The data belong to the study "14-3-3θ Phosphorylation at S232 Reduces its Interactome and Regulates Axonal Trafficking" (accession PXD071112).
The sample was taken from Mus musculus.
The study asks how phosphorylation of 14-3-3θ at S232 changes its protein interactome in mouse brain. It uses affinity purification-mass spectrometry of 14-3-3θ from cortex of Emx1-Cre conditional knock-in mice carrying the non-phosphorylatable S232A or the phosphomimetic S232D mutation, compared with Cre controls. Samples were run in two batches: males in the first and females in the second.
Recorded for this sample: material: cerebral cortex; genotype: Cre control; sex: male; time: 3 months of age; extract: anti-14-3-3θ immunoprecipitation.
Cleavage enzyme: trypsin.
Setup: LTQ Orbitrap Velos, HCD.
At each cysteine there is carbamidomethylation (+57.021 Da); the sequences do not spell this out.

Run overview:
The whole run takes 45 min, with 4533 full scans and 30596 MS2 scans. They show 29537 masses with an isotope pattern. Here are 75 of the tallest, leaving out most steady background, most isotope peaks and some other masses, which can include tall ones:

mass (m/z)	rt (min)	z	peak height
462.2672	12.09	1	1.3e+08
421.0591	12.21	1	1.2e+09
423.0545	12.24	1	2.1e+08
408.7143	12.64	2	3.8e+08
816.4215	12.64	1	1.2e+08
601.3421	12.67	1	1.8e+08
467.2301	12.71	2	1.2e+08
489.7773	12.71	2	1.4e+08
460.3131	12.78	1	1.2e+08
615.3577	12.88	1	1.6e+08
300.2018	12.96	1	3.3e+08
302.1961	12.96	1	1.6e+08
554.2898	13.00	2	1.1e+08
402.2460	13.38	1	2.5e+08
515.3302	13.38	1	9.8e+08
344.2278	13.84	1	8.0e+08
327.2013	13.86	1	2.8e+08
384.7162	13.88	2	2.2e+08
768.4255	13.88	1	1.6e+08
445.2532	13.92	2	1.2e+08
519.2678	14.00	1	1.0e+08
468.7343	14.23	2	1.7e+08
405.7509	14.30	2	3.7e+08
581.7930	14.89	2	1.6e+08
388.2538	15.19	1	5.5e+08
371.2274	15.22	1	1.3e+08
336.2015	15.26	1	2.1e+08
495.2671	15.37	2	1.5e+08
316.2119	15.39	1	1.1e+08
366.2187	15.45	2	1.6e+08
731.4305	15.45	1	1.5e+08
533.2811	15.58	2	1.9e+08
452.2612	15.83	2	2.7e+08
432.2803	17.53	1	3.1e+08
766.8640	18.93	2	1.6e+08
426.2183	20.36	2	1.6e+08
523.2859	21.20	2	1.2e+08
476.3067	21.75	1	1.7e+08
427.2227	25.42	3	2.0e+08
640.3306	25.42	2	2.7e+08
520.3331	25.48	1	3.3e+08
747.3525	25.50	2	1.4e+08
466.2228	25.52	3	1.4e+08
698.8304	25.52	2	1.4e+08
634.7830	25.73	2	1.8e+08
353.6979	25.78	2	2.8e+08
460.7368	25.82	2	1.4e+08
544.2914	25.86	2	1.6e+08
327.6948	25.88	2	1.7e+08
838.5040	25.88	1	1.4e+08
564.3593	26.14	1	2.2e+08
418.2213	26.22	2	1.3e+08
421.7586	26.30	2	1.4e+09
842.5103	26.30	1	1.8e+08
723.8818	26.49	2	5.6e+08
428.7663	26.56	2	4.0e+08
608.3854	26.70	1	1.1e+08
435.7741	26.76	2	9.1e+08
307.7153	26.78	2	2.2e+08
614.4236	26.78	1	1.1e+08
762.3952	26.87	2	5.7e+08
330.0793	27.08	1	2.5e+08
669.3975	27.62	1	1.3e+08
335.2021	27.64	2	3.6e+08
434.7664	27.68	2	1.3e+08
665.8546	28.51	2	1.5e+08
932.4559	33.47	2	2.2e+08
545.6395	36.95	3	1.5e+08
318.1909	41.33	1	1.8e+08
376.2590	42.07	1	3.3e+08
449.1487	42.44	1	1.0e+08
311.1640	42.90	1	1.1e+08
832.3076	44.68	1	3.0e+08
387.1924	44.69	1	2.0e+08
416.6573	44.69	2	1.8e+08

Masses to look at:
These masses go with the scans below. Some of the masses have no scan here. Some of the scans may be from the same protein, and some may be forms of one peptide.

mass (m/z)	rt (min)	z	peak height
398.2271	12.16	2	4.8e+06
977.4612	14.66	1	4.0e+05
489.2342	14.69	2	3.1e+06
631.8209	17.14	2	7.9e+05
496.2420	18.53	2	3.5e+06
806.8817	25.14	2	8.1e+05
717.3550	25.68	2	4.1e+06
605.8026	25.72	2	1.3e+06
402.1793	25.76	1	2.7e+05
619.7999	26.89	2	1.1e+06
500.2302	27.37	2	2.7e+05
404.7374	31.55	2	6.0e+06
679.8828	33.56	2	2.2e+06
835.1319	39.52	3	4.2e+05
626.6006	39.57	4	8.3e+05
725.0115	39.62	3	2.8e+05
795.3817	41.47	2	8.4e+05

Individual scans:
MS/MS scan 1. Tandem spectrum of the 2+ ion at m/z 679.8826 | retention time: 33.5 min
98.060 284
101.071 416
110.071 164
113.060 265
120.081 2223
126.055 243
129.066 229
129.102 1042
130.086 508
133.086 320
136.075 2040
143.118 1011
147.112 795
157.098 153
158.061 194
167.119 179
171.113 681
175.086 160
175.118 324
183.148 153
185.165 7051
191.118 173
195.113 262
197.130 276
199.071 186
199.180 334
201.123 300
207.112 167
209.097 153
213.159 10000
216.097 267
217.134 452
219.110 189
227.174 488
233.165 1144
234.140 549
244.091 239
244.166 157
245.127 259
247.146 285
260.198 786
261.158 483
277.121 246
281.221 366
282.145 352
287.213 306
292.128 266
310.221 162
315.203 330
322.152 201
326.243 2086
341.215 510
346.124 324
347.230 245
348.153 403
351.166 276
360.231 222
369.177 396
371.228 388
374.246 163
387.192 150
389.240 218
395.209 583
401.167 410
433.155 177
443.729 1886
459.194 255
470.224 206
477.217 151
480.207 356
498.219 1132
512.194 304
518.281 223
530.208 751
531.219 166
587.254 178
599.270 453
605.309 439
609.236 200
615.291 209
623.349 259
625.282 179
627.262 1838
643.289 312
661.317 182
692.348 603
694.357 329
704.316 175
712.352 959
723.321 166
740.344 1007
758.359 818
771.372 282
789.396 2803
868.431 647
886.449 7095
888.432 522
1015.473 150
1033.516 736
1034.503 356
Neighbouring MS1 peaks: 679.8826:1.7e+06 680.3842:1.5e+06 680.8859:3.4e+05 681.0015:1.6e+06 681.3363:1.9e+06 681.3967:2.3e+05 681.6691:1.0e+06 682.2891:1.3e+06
Best hit: VILFPPSSEELK, 99%
Explained peaks: F immonium 120.081 | y1-H2O 129.102 | y1-NH3 130.086 | y1 147.112 | internal PP-CO 167.119 | a2 185.165 | internal PP 195.113 | internal IL-CO 199.180 | b2 213.159 | internal FP-CO 217.134 | internal IL 227.174 | internal LF-CO 233.165 | internal FP 245.127 | y2 260.198 | internal LF 261.158 | internal PPS 282.145 | b3 326.243 | internal SEE 346.124 | internal PPSS 369.177 | y3-H2O 371.228 | internal ILF 374.246 | y3 389.240 | internal PSSE 401.167 | internal SSEE 433.155 | y8^2+ 443.729 | internal PPSSE 498.219 | y4 518.281 | internal PSSEE 530.208 | y5 605.309 | internal PPSSEE 627.262 | internal PSSEEL 643.289 | y6 692.348 | y7 789.396 | y8-H2O 868.431 | y8 886.449 | y9 1033.516

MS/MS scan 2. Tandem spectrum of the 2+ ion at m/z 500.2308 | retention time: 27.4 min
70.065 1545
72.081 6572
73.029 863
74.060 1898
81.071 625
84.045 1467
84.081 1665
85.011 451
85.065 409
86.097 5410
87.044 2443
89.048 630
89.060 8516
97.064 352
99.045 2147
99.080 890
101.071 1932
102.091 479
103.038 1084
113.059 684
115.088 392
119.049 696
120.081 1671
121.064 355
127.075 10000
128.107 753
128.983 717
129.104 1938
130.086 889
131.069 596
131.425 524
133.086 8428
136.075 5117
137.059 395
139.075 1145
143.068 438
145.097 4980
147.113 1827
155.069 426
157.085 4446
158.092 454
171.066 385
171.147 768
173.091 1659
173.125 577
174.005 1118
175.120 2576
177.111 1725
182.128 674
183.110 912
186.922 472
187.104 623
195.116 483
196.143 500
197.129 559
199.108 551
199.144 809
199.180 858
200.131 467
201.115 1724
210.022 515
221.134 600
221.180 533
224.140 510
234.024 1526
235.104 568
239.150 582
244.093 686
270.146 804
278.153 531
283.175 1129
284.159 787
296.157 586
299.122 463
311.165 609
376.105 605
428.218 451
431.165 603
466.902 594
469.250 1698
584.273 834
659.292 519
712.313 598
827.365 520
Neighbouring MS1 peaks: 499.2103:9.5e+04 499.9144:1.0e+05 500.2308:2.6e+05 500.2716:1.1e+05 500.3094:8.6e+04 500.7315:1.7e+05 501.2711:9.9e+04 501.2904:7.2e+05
Best hit: TADQDFFR, 30%
Protein: Microtubule-associated protein 1A (Map1a, Q9QYR6), if the peptide is right
Explained peaks: a1 74.060 | Q-NH3 immonium 84.045 | Q immonium 101.071 | F immonium 120.081 | a2 145.097 | y1-NH3 158.092 | b2 173.091 | y1 175.120 | y3 469.250 | y4 584.273 | y6 827.365

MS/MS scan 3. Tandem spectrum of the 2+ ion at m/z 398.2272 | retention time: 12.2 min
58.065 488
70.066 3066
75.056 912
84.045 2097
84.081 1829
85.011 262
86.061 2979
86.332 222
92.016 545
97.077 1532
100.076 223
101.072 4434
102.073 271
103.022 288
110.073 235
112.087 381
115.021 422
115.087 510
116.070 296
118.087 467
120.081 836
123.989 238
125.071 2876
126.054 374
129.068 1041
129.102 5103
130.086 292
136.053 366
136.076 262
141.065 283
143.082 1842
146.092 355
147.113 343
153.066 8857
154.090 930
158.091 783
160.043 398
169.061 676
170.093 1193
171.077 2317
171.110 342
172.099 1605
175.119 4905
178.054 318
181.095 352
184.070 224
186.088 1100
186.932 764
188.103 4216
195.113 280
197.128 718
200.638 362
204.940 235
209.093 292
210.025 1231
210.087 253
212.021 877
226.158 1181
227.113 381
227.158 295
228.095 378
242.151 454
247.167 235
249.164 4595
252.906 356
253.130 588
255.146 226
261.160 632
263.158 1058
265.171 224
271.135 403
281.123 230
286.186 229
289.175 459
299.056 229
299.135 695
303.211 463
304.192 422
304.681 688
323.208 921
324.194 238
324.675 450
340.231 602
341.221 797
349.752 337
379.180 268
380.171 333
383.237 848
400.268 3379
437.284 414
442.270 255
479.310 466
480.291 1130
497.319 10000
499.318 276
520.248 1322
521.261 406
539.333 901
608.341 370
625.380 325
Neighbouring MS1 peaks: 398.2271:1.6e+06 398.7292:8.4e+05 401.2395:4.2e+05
Best hit: (ac)-QGAPKPR, 90%
Protein: Pre-mRNA-splicing factor SYF1 (Xab2, Q9DCD2)
Explained peaks: P immonium 70.066 | Q-NH3 immonium 84.045 | K-NH3 immonium 84.081 | Q immonium 101.072 | R-NH3 immonium 112.087 | a1 143.082 | y1-NH3 158.091 | b1 171.077 | y1 175.119 | b2-H2O 210.087 | b2 228.095 | y4^2+ 249.164 | y2-NH3 255.146 | b3-H2O 281.123 | b3 299.135 | y6-NH3^2+ 304.681 | internal PKP 323.208 | y3-NH3 383.237 | y3 400.268 | y4-H2O 479.310 | y4-NH3 480.291 | y4 497.319 | y6 625.380

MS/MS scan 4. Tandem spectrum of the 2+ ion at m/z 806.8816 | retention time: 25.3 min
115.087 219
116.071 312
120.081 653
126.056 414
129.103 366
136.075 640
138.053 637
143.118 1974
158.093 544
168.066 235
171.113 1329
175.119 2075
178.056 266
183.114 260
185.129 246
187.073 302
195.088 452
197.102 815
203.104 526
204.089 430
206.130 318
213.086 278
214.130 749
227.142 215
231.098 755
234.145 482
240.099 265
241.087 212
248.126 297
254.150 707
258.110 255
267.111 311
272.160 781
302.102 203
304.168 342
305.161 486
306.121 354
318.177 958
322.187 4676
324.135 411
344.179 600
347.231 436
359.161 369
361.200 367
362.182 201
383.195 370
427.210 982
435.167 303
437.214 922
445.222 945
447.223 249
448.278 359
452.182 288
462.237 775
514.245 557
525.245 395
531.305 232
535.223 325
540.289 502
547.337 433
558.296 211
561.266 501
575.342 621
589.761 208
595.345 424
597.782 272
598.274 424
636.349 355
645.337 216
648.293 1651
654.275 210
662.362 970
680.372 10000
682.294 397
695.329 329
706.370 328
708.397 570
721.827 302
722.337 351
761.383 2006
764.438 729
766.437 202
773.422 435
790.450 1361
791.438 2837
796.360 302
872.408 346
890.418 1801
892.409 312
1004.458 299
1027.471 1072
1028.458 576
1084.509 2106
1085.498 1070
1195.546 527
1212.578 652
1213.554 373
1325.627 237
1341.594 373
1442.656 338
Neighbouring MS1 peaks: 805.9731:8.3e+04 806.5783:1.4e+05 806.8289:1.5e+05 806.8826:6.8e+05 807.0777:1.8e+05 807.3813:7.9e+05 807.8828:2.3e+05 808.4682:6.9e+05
Best hit: AVTEQGHELSNEE(me)R, 80%; AVTEQGHELSNE(me)ER, 10%
Localization is not certain.
Protein: 14-3-3 protein beta/alpha (Ywhab, Q9CQV8)
Explained peaks for the leading candidate: a2 143.118 | y1-NH3 158.093 | b2 171.113 | y1 175.119 | b3-H2O 254.150 | b3 272.160 | y2 318.177 | b7^2+ 362.182 | b4-H2O 383.195 | internal GHEL 437.214 | y3 447.223 | y8^2+ 514.245 | y4 561.266 | y10-H2O^2+ 597.782 | y10-NH3^2+ 598.274 | y5 648.293 | y12^2+ 721.827 | y6 761.383 | y7-H2O 872.408 | y7 890.418 | y8 1027.471 | y9 1084.509 | y10-NH3 1195.546 | y10 1212.578 | y11 1341.594 | y12 1442.656

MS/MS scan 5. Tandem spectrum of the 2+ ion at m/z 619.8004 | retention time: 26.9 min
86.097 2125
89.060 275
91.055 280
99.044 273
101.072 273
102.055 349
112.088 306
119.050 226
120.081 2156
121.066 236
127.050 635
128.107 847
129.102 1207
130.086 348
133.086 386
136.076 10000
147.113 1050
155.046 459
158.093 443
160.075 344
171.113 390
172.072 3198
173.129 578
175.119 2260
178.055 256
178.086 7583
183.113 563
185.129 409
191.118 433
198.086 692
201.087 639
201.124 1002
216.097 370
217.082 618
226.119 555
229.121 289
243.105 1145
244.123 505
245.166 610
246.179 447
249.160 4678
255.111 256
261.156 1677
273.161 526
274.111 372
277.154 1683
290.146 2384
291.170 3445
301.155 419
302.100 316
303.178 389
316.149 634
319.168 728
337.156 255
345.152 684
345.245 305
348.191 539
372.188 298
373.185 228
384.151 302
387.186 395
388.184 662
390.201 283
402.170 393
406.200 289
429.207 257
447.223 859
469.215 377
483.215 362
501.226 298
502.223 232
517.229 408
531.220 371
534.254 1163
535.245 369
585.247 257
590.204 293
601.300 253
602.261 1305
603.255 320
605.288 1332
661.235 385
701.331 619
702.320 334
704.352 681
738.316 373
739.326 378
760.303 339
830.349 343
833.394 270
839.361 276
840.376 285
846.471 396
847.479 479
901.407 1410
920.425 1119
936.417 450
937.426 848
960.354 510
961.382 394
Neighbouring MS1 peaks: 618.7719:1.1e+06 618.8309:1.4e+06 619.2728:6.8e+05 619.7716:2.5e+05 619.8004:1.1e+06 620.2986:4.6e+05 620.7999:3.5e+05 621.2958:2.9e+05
Best hit: (ac)-YLSEVASGENK, 90%
Protein: 14-3-3 protein beta/alpha (Ywhab, Q9CQV8)
Explained peaks: L/I immonium 86.097 | E immonium 102.055 | y1-H2O 129.102 | y1-NH3 130.086 | Y immonium 136.076 | y1 147.113 | internal VA 171.113 | internal LS-CO 173.129 | a1 178.086 | internal LS-H2O 183.113 | internal ASG-H2O 198.086 | internal LS 201.124 | internal ASG 216.097 | internal SE 217.082 | internal EV 229.121 | y2 261.156 | a2 291.170 | b2-H2O 301.155 | internal SEV 316.149 | b2 319.168 | y3-H2O 372.188 | internal SEVA 387.186 | b3-H2O 388.184 | y3 390.201 | b3 406.200 | y4-H2O 429.207 | y4 447.223 | b4-H2O 517.229 | y5 534.254 | b4 535.245 | y6 605.288 | y7 704.352 | y8 833.394 | y9 920.425

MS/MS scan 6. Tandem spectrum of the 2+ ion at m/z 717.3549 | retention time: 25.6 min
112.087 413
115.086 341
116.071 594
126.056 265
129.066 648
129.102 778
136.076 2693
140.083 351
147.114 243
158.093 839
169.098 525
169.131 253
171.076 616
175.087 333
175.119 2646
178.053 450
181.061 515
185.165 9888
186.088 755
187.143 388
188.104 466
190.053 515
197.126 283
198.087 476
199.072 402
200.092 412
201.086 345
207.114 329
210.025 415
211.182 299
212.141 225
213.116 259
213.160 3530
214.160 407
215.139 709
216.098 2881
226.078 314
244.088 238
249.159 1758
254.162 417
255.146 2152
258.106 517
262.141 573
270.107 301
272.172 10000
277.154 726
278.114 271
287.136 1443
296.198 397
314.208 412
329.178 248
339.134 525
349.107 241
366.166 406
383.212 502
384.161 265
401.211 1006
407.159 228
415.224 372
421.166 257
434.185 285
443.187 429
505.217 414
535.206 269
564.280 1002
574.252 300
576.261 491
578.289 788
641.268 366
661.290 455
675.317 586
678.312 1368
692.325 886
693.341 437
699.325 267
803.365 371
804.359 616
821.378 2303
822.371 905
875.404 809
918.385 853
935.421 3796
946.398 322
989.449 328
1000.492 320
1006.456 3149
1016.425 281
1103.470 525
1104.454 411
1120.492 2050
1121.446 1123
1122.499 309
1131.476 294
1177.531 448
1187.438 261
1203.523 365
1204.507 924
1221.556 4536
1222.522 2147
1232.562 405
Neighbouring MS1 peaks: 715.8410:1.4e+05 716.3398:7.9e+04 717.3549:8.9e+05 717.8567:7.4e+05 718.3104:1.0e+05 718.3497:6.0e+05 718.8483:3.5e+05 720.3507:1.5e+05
Best hit: VITNANE(me)NYEPR, 90%
Protein: Complement C1q subcomponent subunit B (C1qb, P14106)
Explained peaks: R-NH3 immonium 112.087 | Y immonium 136.076 | y1-NH3 158.093 | y1 175.119 | a2 185.165 | internal NA 186.088 | internal IT-CO 187.143 | internal TN-CO 188.104 | internal IT-H2O 197.126 | internal TN-H2O 198.087 | b2 213.160 | internal IT 215.139 | internal TN 216.098 | y2-H2O 254.162 | y2-NH3 255.146 | y2 272.172 | internal NY 278.114 | internal TNA 287.136 | b3-H2O 296.198 | b3 314.208 | y3 401.211 | internal NYE 407.159 | internal NANE(me) 443.187 | y4 564.280 | y5-NH3 661.290 | y5 678.312 | y6-H2O 803.365 | y6-NH3 804.359 | y6 821.378 | y7-NH3 918.385 | y7 935.421 | y8-NH3 989.449 | y8 1006.456 | y9-NH3 1103.470 | y9 1120.492 | y10-H2O 1203.523 | y10-NH3 1204.507 | y10 1221.556

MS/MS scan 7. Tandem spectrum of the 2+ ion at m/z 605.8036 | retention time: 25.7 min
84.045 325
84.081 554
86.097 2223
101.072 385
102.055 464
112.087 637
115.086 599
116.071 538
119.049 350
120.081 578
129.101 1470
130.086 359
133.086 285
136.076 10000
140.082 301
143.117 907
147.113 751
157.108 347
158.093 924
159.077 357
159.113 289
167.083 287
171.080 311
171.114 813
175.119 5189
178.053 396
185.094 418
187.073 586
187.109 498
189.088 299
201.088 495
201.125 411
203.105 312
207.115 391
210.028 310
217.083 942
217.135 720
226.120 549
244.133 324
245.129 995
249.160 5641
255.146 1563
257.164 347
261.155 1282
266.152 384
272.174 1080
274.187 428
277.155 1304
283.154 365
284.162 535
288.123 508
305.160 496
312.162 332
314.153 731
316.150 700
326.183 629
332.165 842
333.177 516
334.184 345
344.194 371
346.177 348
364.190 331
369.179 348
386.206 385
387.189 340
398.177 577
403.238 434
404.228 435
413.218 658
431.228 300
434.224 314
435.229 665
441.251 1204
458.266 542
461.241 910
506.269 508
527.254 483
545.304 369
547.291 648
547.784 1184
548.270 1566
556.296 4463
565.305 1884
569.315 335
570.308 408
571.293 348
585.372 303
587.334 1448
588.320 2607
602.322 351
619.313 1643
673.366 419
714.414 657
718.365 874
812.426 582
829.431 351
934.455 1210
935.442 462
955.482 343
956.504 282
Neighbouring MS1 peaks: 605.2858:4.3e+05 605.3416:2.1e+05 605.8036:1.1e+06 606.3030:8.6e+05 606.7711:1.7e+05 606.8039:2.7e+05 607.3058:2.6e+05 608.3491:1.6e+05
Best hit: YLSEVASGE(me)NK, 90%
Protein: 14-3-3 protein beta/alpha (Ywhab, Q9CQV8)
Explained peaks: E-H2O immonium 84.045 | K-NH3 immonium 84.081 | L/I immonium 86.097 | E immonium 102.055 | y1-H2O 129.101 | y1-NH3 130.086 | Y immonium 136.076 | y1 147.113 | y2-NH3 244.133 | a2 249.160 | y2 261.155 | b2 277.155 | internal SEV 316.150 | b3-H2O 346.177 | b3 364.190 | y3-H2O 386.206 | y3-NH3 387.189 | y4 461.241 | y5 548.270 | y6 619.313 | y7 718.365 | y9 934.455

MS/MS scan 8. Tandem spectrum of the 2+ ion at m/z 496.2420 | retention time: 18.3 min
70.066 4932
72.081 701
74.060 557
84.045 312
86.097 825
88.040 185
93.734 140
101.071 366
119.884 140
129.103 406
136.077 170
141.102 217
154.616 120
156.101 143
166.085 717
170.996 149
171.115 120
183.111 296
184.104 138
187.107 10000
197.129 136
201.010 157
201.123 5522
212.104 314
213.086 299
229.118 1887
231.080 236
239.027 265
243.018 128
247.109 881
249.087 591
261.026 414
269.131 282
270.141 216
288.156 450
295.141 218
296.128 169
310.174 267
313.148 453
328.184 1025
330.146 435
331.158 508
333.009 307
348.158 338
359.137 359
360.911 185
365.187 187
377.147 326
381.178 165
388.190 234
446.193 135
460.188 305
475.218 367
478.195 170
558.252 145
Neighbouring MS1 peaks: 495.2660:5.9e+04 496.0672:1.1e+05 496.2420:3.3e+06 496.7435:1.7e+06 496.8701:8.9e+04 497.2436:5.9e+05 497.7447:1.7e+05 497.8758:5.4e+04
Best hit: DIVM(ox)TQTAP, 95%
Protein: Ig kappa chain V-II region 7S34.1 (P01630)
Explained peaks: P immonium 70.066 | V immonium 72.081 | T immonium 74.060 | Q-NH3 immonium 84.045 | L/I immonium 86.097 | a1 88.040 | Q immonium 101.071 | y2 187.107 | a2 201.123 | b2 229.118 | internal VM(ox) 247.109 | y3-H2O 270.141 | y3 288.156 | b3-H2O 310.174 | internal TQT-H2O 313.148 | b3 328.184 | internal VM(ox)T-H2O 330.146 | internal TQT 331.158 | internal VM(ox)T 348.158 | internal M(ox)TQ-H2O 359.137 | internal M(ox)TQ 377.147 | b4 475.218 | internal M(ox)TQT 478.195 | b5-H2O 558.252

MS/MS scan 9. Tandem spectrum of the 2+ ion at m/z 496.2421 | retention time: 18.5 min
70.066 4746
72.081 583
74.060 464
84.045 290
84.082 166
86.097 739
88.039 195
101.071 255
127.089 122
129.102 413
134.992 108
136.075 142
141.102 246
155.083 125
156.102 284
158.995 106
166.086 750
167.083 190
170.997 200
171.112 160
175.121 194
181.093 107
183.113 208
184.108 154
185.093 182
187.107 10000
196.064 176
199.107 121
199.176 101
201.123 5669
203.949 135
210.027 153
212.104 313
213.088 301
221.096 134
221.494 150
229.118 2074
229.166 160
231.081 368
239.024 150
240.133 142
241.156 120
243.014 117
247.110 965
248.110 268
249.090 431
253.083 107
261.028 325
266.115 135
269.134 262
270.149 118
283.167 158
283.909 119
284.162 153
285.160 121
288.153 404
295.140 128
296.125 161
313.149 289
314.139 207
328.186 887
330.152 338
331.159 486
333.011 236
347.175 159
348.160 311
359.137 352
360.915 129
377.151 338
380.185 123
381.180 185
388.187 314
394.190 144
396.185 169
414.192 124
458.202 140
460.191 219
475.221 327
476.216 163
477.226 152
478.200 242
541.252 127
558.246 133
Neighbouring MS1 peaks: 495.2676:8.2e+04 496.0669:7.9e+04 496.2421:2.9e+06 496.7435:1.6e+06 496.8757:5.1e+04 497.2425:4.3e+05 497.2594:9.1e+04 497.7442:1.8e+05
Same precursor as scan 8 and at about the same time. Recurring here: scan 8's b2, b3, b4, y2 and y3.
Best hit: DIVM(ox)TQTAP, 95%
Protein: Ig kappa chain V-II region 7S34.1 (P01630)
Explained peaks: P immonium 70.066 | V immonium 72.081 | T immonium 74.060 | Q-NH3 immonium 84.045 | L/I immonium 86.097 | a1 88.039 | Q immonium 101.071 | y2 187.107 | a2 201.123 | internal M(ox)T-CO 221.096 | b2 229.118 | internal M(ox)T-H2O 231.081 | internal VM(ox) 247.110 | internal M(ox)T 249.090 | y3 288.153 | internal TQT-H2O 313.149 | b3 328.186 | internal TQT 331.159 | internal VM(ox)T 348.160 | b4 475.221 | internal VM(ox)TQ 476.216

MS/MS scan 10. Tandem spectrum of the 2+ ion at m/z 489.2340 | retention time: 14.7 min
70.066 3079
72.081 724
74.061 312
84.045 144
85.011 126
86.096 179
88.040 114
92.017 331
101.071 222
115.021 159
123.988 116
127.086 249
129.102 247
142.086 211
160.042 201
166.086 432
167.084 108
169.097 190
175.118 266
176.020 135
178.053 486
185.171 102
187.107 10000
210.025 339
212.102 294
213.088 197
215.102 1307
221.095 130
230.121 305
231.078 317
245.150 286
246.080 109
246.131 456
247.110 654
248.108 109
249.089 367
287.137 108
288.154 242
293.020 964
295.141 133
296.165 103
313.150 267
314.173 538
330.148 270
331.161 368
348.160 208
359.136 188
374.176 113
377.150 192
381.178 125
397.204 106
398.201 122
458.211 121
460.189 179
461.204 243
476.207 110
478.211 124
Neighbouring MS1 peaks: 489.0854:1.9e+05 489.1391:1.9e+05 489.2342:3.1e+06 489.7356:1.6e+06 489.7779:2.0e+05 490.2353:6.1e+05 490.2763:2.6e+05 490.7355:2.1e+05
Best hit: DVVM(ox)TQTPA, 98%
Explained peaks: P immonium 70.066 | V immonium 72.081 | T immonium 74.061 | Q-NH3 immonium 84.045 | a1 88.040 | Q immonium 101.071 | y2-H2O 169.097 | y2 187.107 | b2 215.102 | internal M(ox)T-CO 221.095 | internal M(ox)T-H2O 231.078 | internal VM(ox) 247.110 | internal M(ox)T 249.089 | y3 288.154 | b3-H2O 296.165 | internal TQT-H2O 313.150 | b3 314.173 | internal VM(ox)T-H2O 330.148 | internal TQT 331.161 | internal VM(ox)T 348.160 | internal M(ox)TQ-H2O 359.136 | internal M(ox)TQ 377.150 | y4-H2O 398.201 | b4 461.204

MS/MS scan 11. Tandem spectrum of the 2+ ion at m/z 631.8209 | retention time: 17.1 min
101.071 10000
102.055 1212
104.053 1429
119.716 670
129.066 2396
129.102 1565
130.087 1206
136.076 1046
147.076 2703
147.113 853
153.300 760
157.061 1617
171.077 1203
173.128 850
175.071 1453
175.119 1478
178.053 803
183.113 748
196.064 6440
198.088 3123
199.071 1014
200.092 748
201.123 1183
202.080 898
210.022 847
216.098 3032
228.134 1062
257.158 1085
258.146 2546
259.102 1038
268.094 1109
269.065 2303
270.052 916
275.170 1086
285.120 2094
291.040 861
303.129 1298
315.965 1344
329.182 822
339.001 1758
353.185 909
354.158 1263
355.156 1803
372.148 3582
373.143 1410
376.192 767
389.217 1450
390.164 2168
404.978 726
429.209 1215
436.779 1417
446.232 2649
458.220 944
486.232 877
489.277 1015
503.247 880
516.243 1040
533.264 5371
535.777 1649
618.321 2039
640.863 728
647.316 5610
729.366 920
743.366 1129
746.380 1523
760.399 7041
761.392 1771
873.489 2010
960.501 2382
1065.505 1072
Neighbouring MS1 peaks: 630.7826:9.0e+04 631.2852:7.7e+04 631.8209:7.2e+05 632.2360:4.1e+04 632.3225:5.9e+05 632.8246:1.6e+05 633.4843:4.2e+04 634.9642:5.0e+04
Best hit: SSQSLLNSGNQK, 99%
Protein: Immunoglobulin kappa variable 8-28 (Igkv8-28, A0A0G2JE47)
Explained peaks: Q immonium 101.071 | y1-H2O 129.102 | y1-NH3 130.087 | a2 147.076 | y1 147.113 | b2-H2O 157.061 | internal SL-CO 173.128 | b2 175.071 | internal SL-H2O 183.113 | internal SQ-H2O 198.088 | internal SL 201.123 | internal SQ 216.098 | internal LN 228.134 | y2-NH3 258.146 | internal NSG 259.102 | y2 275.170 | b3-H2O 285.120 | b3 303.129 | internal QSL 329.182 | b4-H2O 372.148 | y3 389.217 | b4 390.164 | y4-NH3 429.209 | y4 446.232 | b5 503.247 | y5-NH3 516.243 | y5 533.264 | y10-H2O^2+ 535.777 | y6 647.316 | y7-NH3 743.366 | y7 760.399 | y8 873.489 | y9 960.501

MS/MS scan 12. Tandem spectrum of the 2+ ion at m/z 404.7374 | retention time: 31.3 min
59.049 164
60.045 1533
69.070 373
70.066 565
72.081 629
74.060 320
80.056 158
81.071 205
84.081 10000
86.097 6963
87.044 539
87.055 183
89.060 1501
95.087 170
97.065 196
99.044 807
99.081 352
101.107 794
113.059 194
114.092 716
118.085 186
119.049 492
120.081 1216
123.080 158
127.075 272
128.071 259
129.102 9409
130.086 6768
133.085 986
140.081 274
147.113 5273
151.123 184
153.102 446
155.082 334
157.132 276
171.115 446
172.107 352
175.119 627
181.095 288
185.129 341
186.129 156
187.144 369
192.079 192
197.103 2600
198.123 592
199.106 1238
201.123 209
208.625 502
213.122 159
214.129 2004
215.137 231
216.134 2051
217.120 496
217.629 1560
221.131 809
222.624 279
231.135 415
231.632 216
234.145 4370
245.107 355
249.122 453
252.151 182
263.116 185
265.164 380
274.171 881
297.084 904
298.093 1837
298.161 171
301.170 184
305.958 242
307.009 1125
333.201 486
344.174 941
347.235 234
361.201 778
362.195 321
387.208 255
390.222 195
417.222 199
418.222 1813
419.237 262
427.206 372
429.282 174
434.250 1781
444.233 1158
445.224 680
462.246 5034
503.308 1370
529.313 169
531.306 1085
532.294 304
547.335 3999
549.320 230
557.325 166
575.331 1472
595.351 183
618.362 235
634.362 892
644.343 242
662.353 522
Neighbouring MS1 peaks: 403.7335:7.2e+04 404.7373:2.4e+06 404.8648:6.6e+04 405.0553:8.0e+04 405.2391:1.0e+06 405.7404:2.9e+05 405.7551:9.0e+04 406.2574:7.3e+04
Best hit: GRFTISK, 95%
Explained peaks: S immonium 60.045 | T immonium 74.060 | K-NH3 immonium 84.081 | L/I immonium 86.097 | K immonium 101.107 | F immonium 120.081 | y1-H2O 129.102 | y1-NH3 130.086 | y1 147.113 | b2-NH3 197.103 | internal IS 201.123 | b2 214.129 | y2-H2O 216.134 | y2-NH3 217.120 | internal FT-CO 221.131 | b4-H2O^2+ 222.624 | y2 234.145 | internal FT 249.122 | a3 333.201 | b3-NH3 344.174 | y3 347.235 | b3 361.201 | a4 434.250 | b4-H2O 444.233 | b4-NH3 445.224 | b4 462.246 | a5 547.335 | b5-H2O 557.325 | b5 575.331 | y5 595.351 | b6-H2O 644.343 | b6 662.353

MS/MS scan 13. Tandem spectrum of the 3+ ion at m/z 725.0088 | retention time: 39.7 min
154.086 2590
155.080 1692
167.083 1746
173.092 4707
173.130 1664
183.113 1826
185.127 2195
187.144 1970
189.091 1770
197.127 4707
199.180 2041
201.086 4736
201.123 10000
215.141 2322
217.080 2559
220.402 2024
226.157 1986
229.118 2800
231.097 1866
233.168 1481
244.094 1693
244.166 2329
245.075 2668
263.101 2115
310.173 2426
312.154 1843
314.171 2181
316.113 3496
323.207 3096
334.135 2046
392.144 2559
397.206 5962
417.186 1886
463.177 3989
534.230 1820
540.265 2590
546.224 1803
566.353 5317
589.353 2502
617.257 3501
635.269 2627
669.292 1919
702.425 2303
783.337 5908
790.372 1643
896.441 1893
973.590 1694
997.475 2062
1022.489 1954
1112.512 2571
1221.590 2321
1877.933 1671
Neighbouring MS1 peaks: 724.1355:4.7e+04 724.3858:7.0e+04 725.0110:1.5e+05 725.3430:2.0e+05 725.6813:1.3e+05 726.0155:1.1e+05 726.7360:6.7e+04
Best hit: TAFDEAIAELDTLNEE(me)SYK, 85%
Protein: 14-3-3 protein beta/alpha (Ywhab, Q9CQV8)
Explained peaks: b2-H2O 155.080 | b2 173.092 | y2 310.173 | internal EAI 314.171 | internal DEA 316.113 | internal FDE 392.144 | y3 397.206 | internal AFDE 463.177 | y4 540.265 | b5-H2O 546.224 | b6-H2O 617.257 | b6 635.269 | y6 783.337 | y7 896.441 | y8 997.475 | y9 1112.512

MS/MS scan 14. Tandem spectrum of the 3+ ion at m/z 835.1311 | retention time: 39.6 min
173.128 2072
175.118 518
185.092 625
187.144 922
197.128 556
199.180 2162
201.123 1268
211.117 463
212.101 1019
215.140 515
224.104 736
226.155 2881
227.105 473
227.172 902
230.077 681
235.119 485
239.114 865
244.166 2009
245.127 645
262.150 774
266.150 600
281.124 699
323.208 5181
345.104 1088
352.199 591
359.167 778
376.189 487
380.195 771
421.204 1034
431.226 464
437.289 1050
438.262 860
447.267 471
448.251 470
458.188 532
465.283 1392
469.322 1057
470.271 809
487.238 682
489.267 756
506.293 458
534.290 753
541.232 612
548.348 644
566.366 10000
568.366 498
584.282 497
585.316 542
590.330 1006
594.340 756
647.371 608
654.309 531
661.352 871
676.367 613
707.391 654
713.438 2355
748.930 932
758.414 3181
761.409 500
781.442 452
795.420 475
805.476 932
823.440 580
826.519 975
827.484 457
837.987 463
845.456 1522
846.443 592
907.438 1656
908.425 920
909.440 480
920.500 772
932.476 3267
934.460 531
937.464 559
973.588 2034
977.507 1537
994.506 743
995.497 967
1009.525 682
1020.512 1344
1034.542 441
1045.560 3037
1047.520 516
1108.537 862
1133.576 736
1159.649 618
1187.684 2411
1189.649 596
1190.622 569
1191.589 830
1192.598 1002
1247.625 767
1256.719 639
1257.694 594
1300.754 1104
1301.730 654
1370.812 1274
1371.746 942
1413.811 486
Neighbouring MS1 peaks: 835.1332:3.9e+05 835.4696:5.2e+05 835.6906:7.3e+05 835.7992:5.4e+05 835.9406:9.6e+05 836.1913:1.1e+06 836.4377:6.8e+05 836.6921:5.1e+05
Best hit: KPTCPPPELLGGPSVFIFPPKPK, 99%
Explained peaks: internal GGP 212.101 | b2 226.155 | b4-H2O^2+ 235.119 | y2 244.166 | internal PPK 323.208 | internal PSVF 431.226 | y4 469.322 | b4 487.238 | internal PPPEL 534.290 | y5 566.366 | b5 584.282 | y6 713.438 | y7 826.519 | b8 907.438 | y8 973.588 | b19-NH3^2+ 1009.525 | b9 1020.512 | b11 1190.622 | b12 1247.625 | y11 1256.719

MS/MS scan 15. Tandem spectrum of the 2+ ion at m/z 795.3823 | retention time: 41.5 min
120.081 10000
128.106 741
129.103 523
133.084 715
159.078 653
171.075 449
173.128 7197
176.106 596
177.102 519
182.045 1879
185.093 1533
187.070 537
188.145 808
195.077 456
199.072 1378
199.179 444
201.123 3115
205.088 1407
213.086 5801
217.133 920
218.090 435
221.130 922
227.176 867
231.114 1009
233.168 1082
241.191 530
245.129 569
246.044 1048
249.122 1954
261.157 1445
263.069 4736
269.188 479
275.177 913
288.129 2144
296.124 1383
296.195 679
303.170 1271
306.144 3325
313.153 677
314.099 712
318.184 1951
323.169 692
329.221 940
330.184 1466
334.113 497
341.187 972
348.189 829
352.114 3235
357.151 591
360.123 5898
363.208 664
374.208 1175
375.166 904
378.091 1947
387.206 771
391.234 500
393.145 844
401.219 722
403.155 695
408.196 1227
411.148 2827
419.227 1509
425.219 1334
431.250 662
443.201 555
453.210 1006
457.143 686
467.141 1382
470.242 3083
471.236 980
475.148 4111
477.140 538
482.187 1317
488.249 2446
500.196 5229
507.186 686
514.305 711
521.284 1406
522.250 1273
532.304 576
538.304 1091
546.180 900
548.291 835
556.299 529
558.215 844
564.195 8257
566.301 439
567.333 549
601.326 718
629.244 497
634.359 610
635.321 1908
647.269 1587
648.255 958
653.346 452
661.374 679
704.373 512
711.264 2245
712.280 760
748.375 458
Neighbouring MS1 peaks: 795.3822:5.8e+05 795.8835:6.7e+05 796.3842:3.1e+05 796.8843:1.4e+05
Best hit: SIFTGFLLFPDM(ox)DA, 75%
Protein: Complement C1q subcomponent subunit B (C1qb, P14106), if the peptide is right
Explained peaks: F immonium 120.081 | a2 173.128 | y2-H2O 187.070 | b2 201.123 | internal FTG 306.144 | b3-H2O 330.184 | b3 348.189 | y3 352.114 | internal PDM(ox) 360.123 | internal DM(ox)D 378.091 | internal IFTG 419.227 | internal FTGF 453.210 | y4 467.141 | internal PDM(ox)D 475.148 | b5-H2O 488.249 | y5-CH4SO 500.196 | internal FPDM(ox) 507.186 | y5-H2O 546.180 | y5 564.195 | b6-H2O 635.321 | y6 711.264

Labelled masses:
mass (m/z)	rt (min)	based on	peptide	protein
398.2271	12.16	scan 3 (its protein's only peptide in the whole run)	(ac)-QGAPKPR	Xab2 (rests on one peptide)
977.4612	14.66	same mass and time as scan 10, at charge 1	DVVM(ox)TQTPA	-
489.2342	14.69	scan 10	DVVM(ox)TQTPA	-
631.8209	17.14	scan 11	SSQSLLNSGNQK	Igkv8-28
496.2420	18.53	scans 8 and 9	DIVM(ox)TQTAP	Ig kappa chain V-II region 7S34.1 (P01630)
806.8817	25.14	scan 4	AVTEQGHELSNEE(me)R (site uncertain)	Ywhab
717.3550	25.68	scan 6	VITNANE(me)NYEPR	C1qb
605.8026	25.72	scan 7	YLSEVASGE(me)NK	Ywhab
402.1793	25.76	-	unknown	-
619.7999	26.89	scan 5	(ac)-YLSEVASGENK	Ywhab
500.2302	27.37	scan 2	TADQDFFR (only a guess)	Map1a, if the peptide is right
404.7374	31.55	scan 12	GRFTISK	-
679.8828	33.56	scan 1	VILFPPSSEELK	-
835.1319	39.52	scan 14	KPTCPPPELLGGPSVFIFPPKPK	-
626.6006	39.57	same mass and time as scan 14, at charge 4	KPTCPPPELLGGPSVFIFPPKPK	-
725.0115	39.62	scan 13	TAFDEAIAELDTLNEE(me)SYK	Ywhab
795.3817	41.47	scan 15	SIFTGFLLFPDM(ox)DA (uncertain)	C1qb, if the peptide is right

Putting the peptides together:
- Scans 4, 5, 7 and 13: 3 peptides of 14-3-3 protein beta/alpha (Ywhab, Q9CQV8). These scans cover residues 30-43, 130-140 and 196-214 of its 246 residues.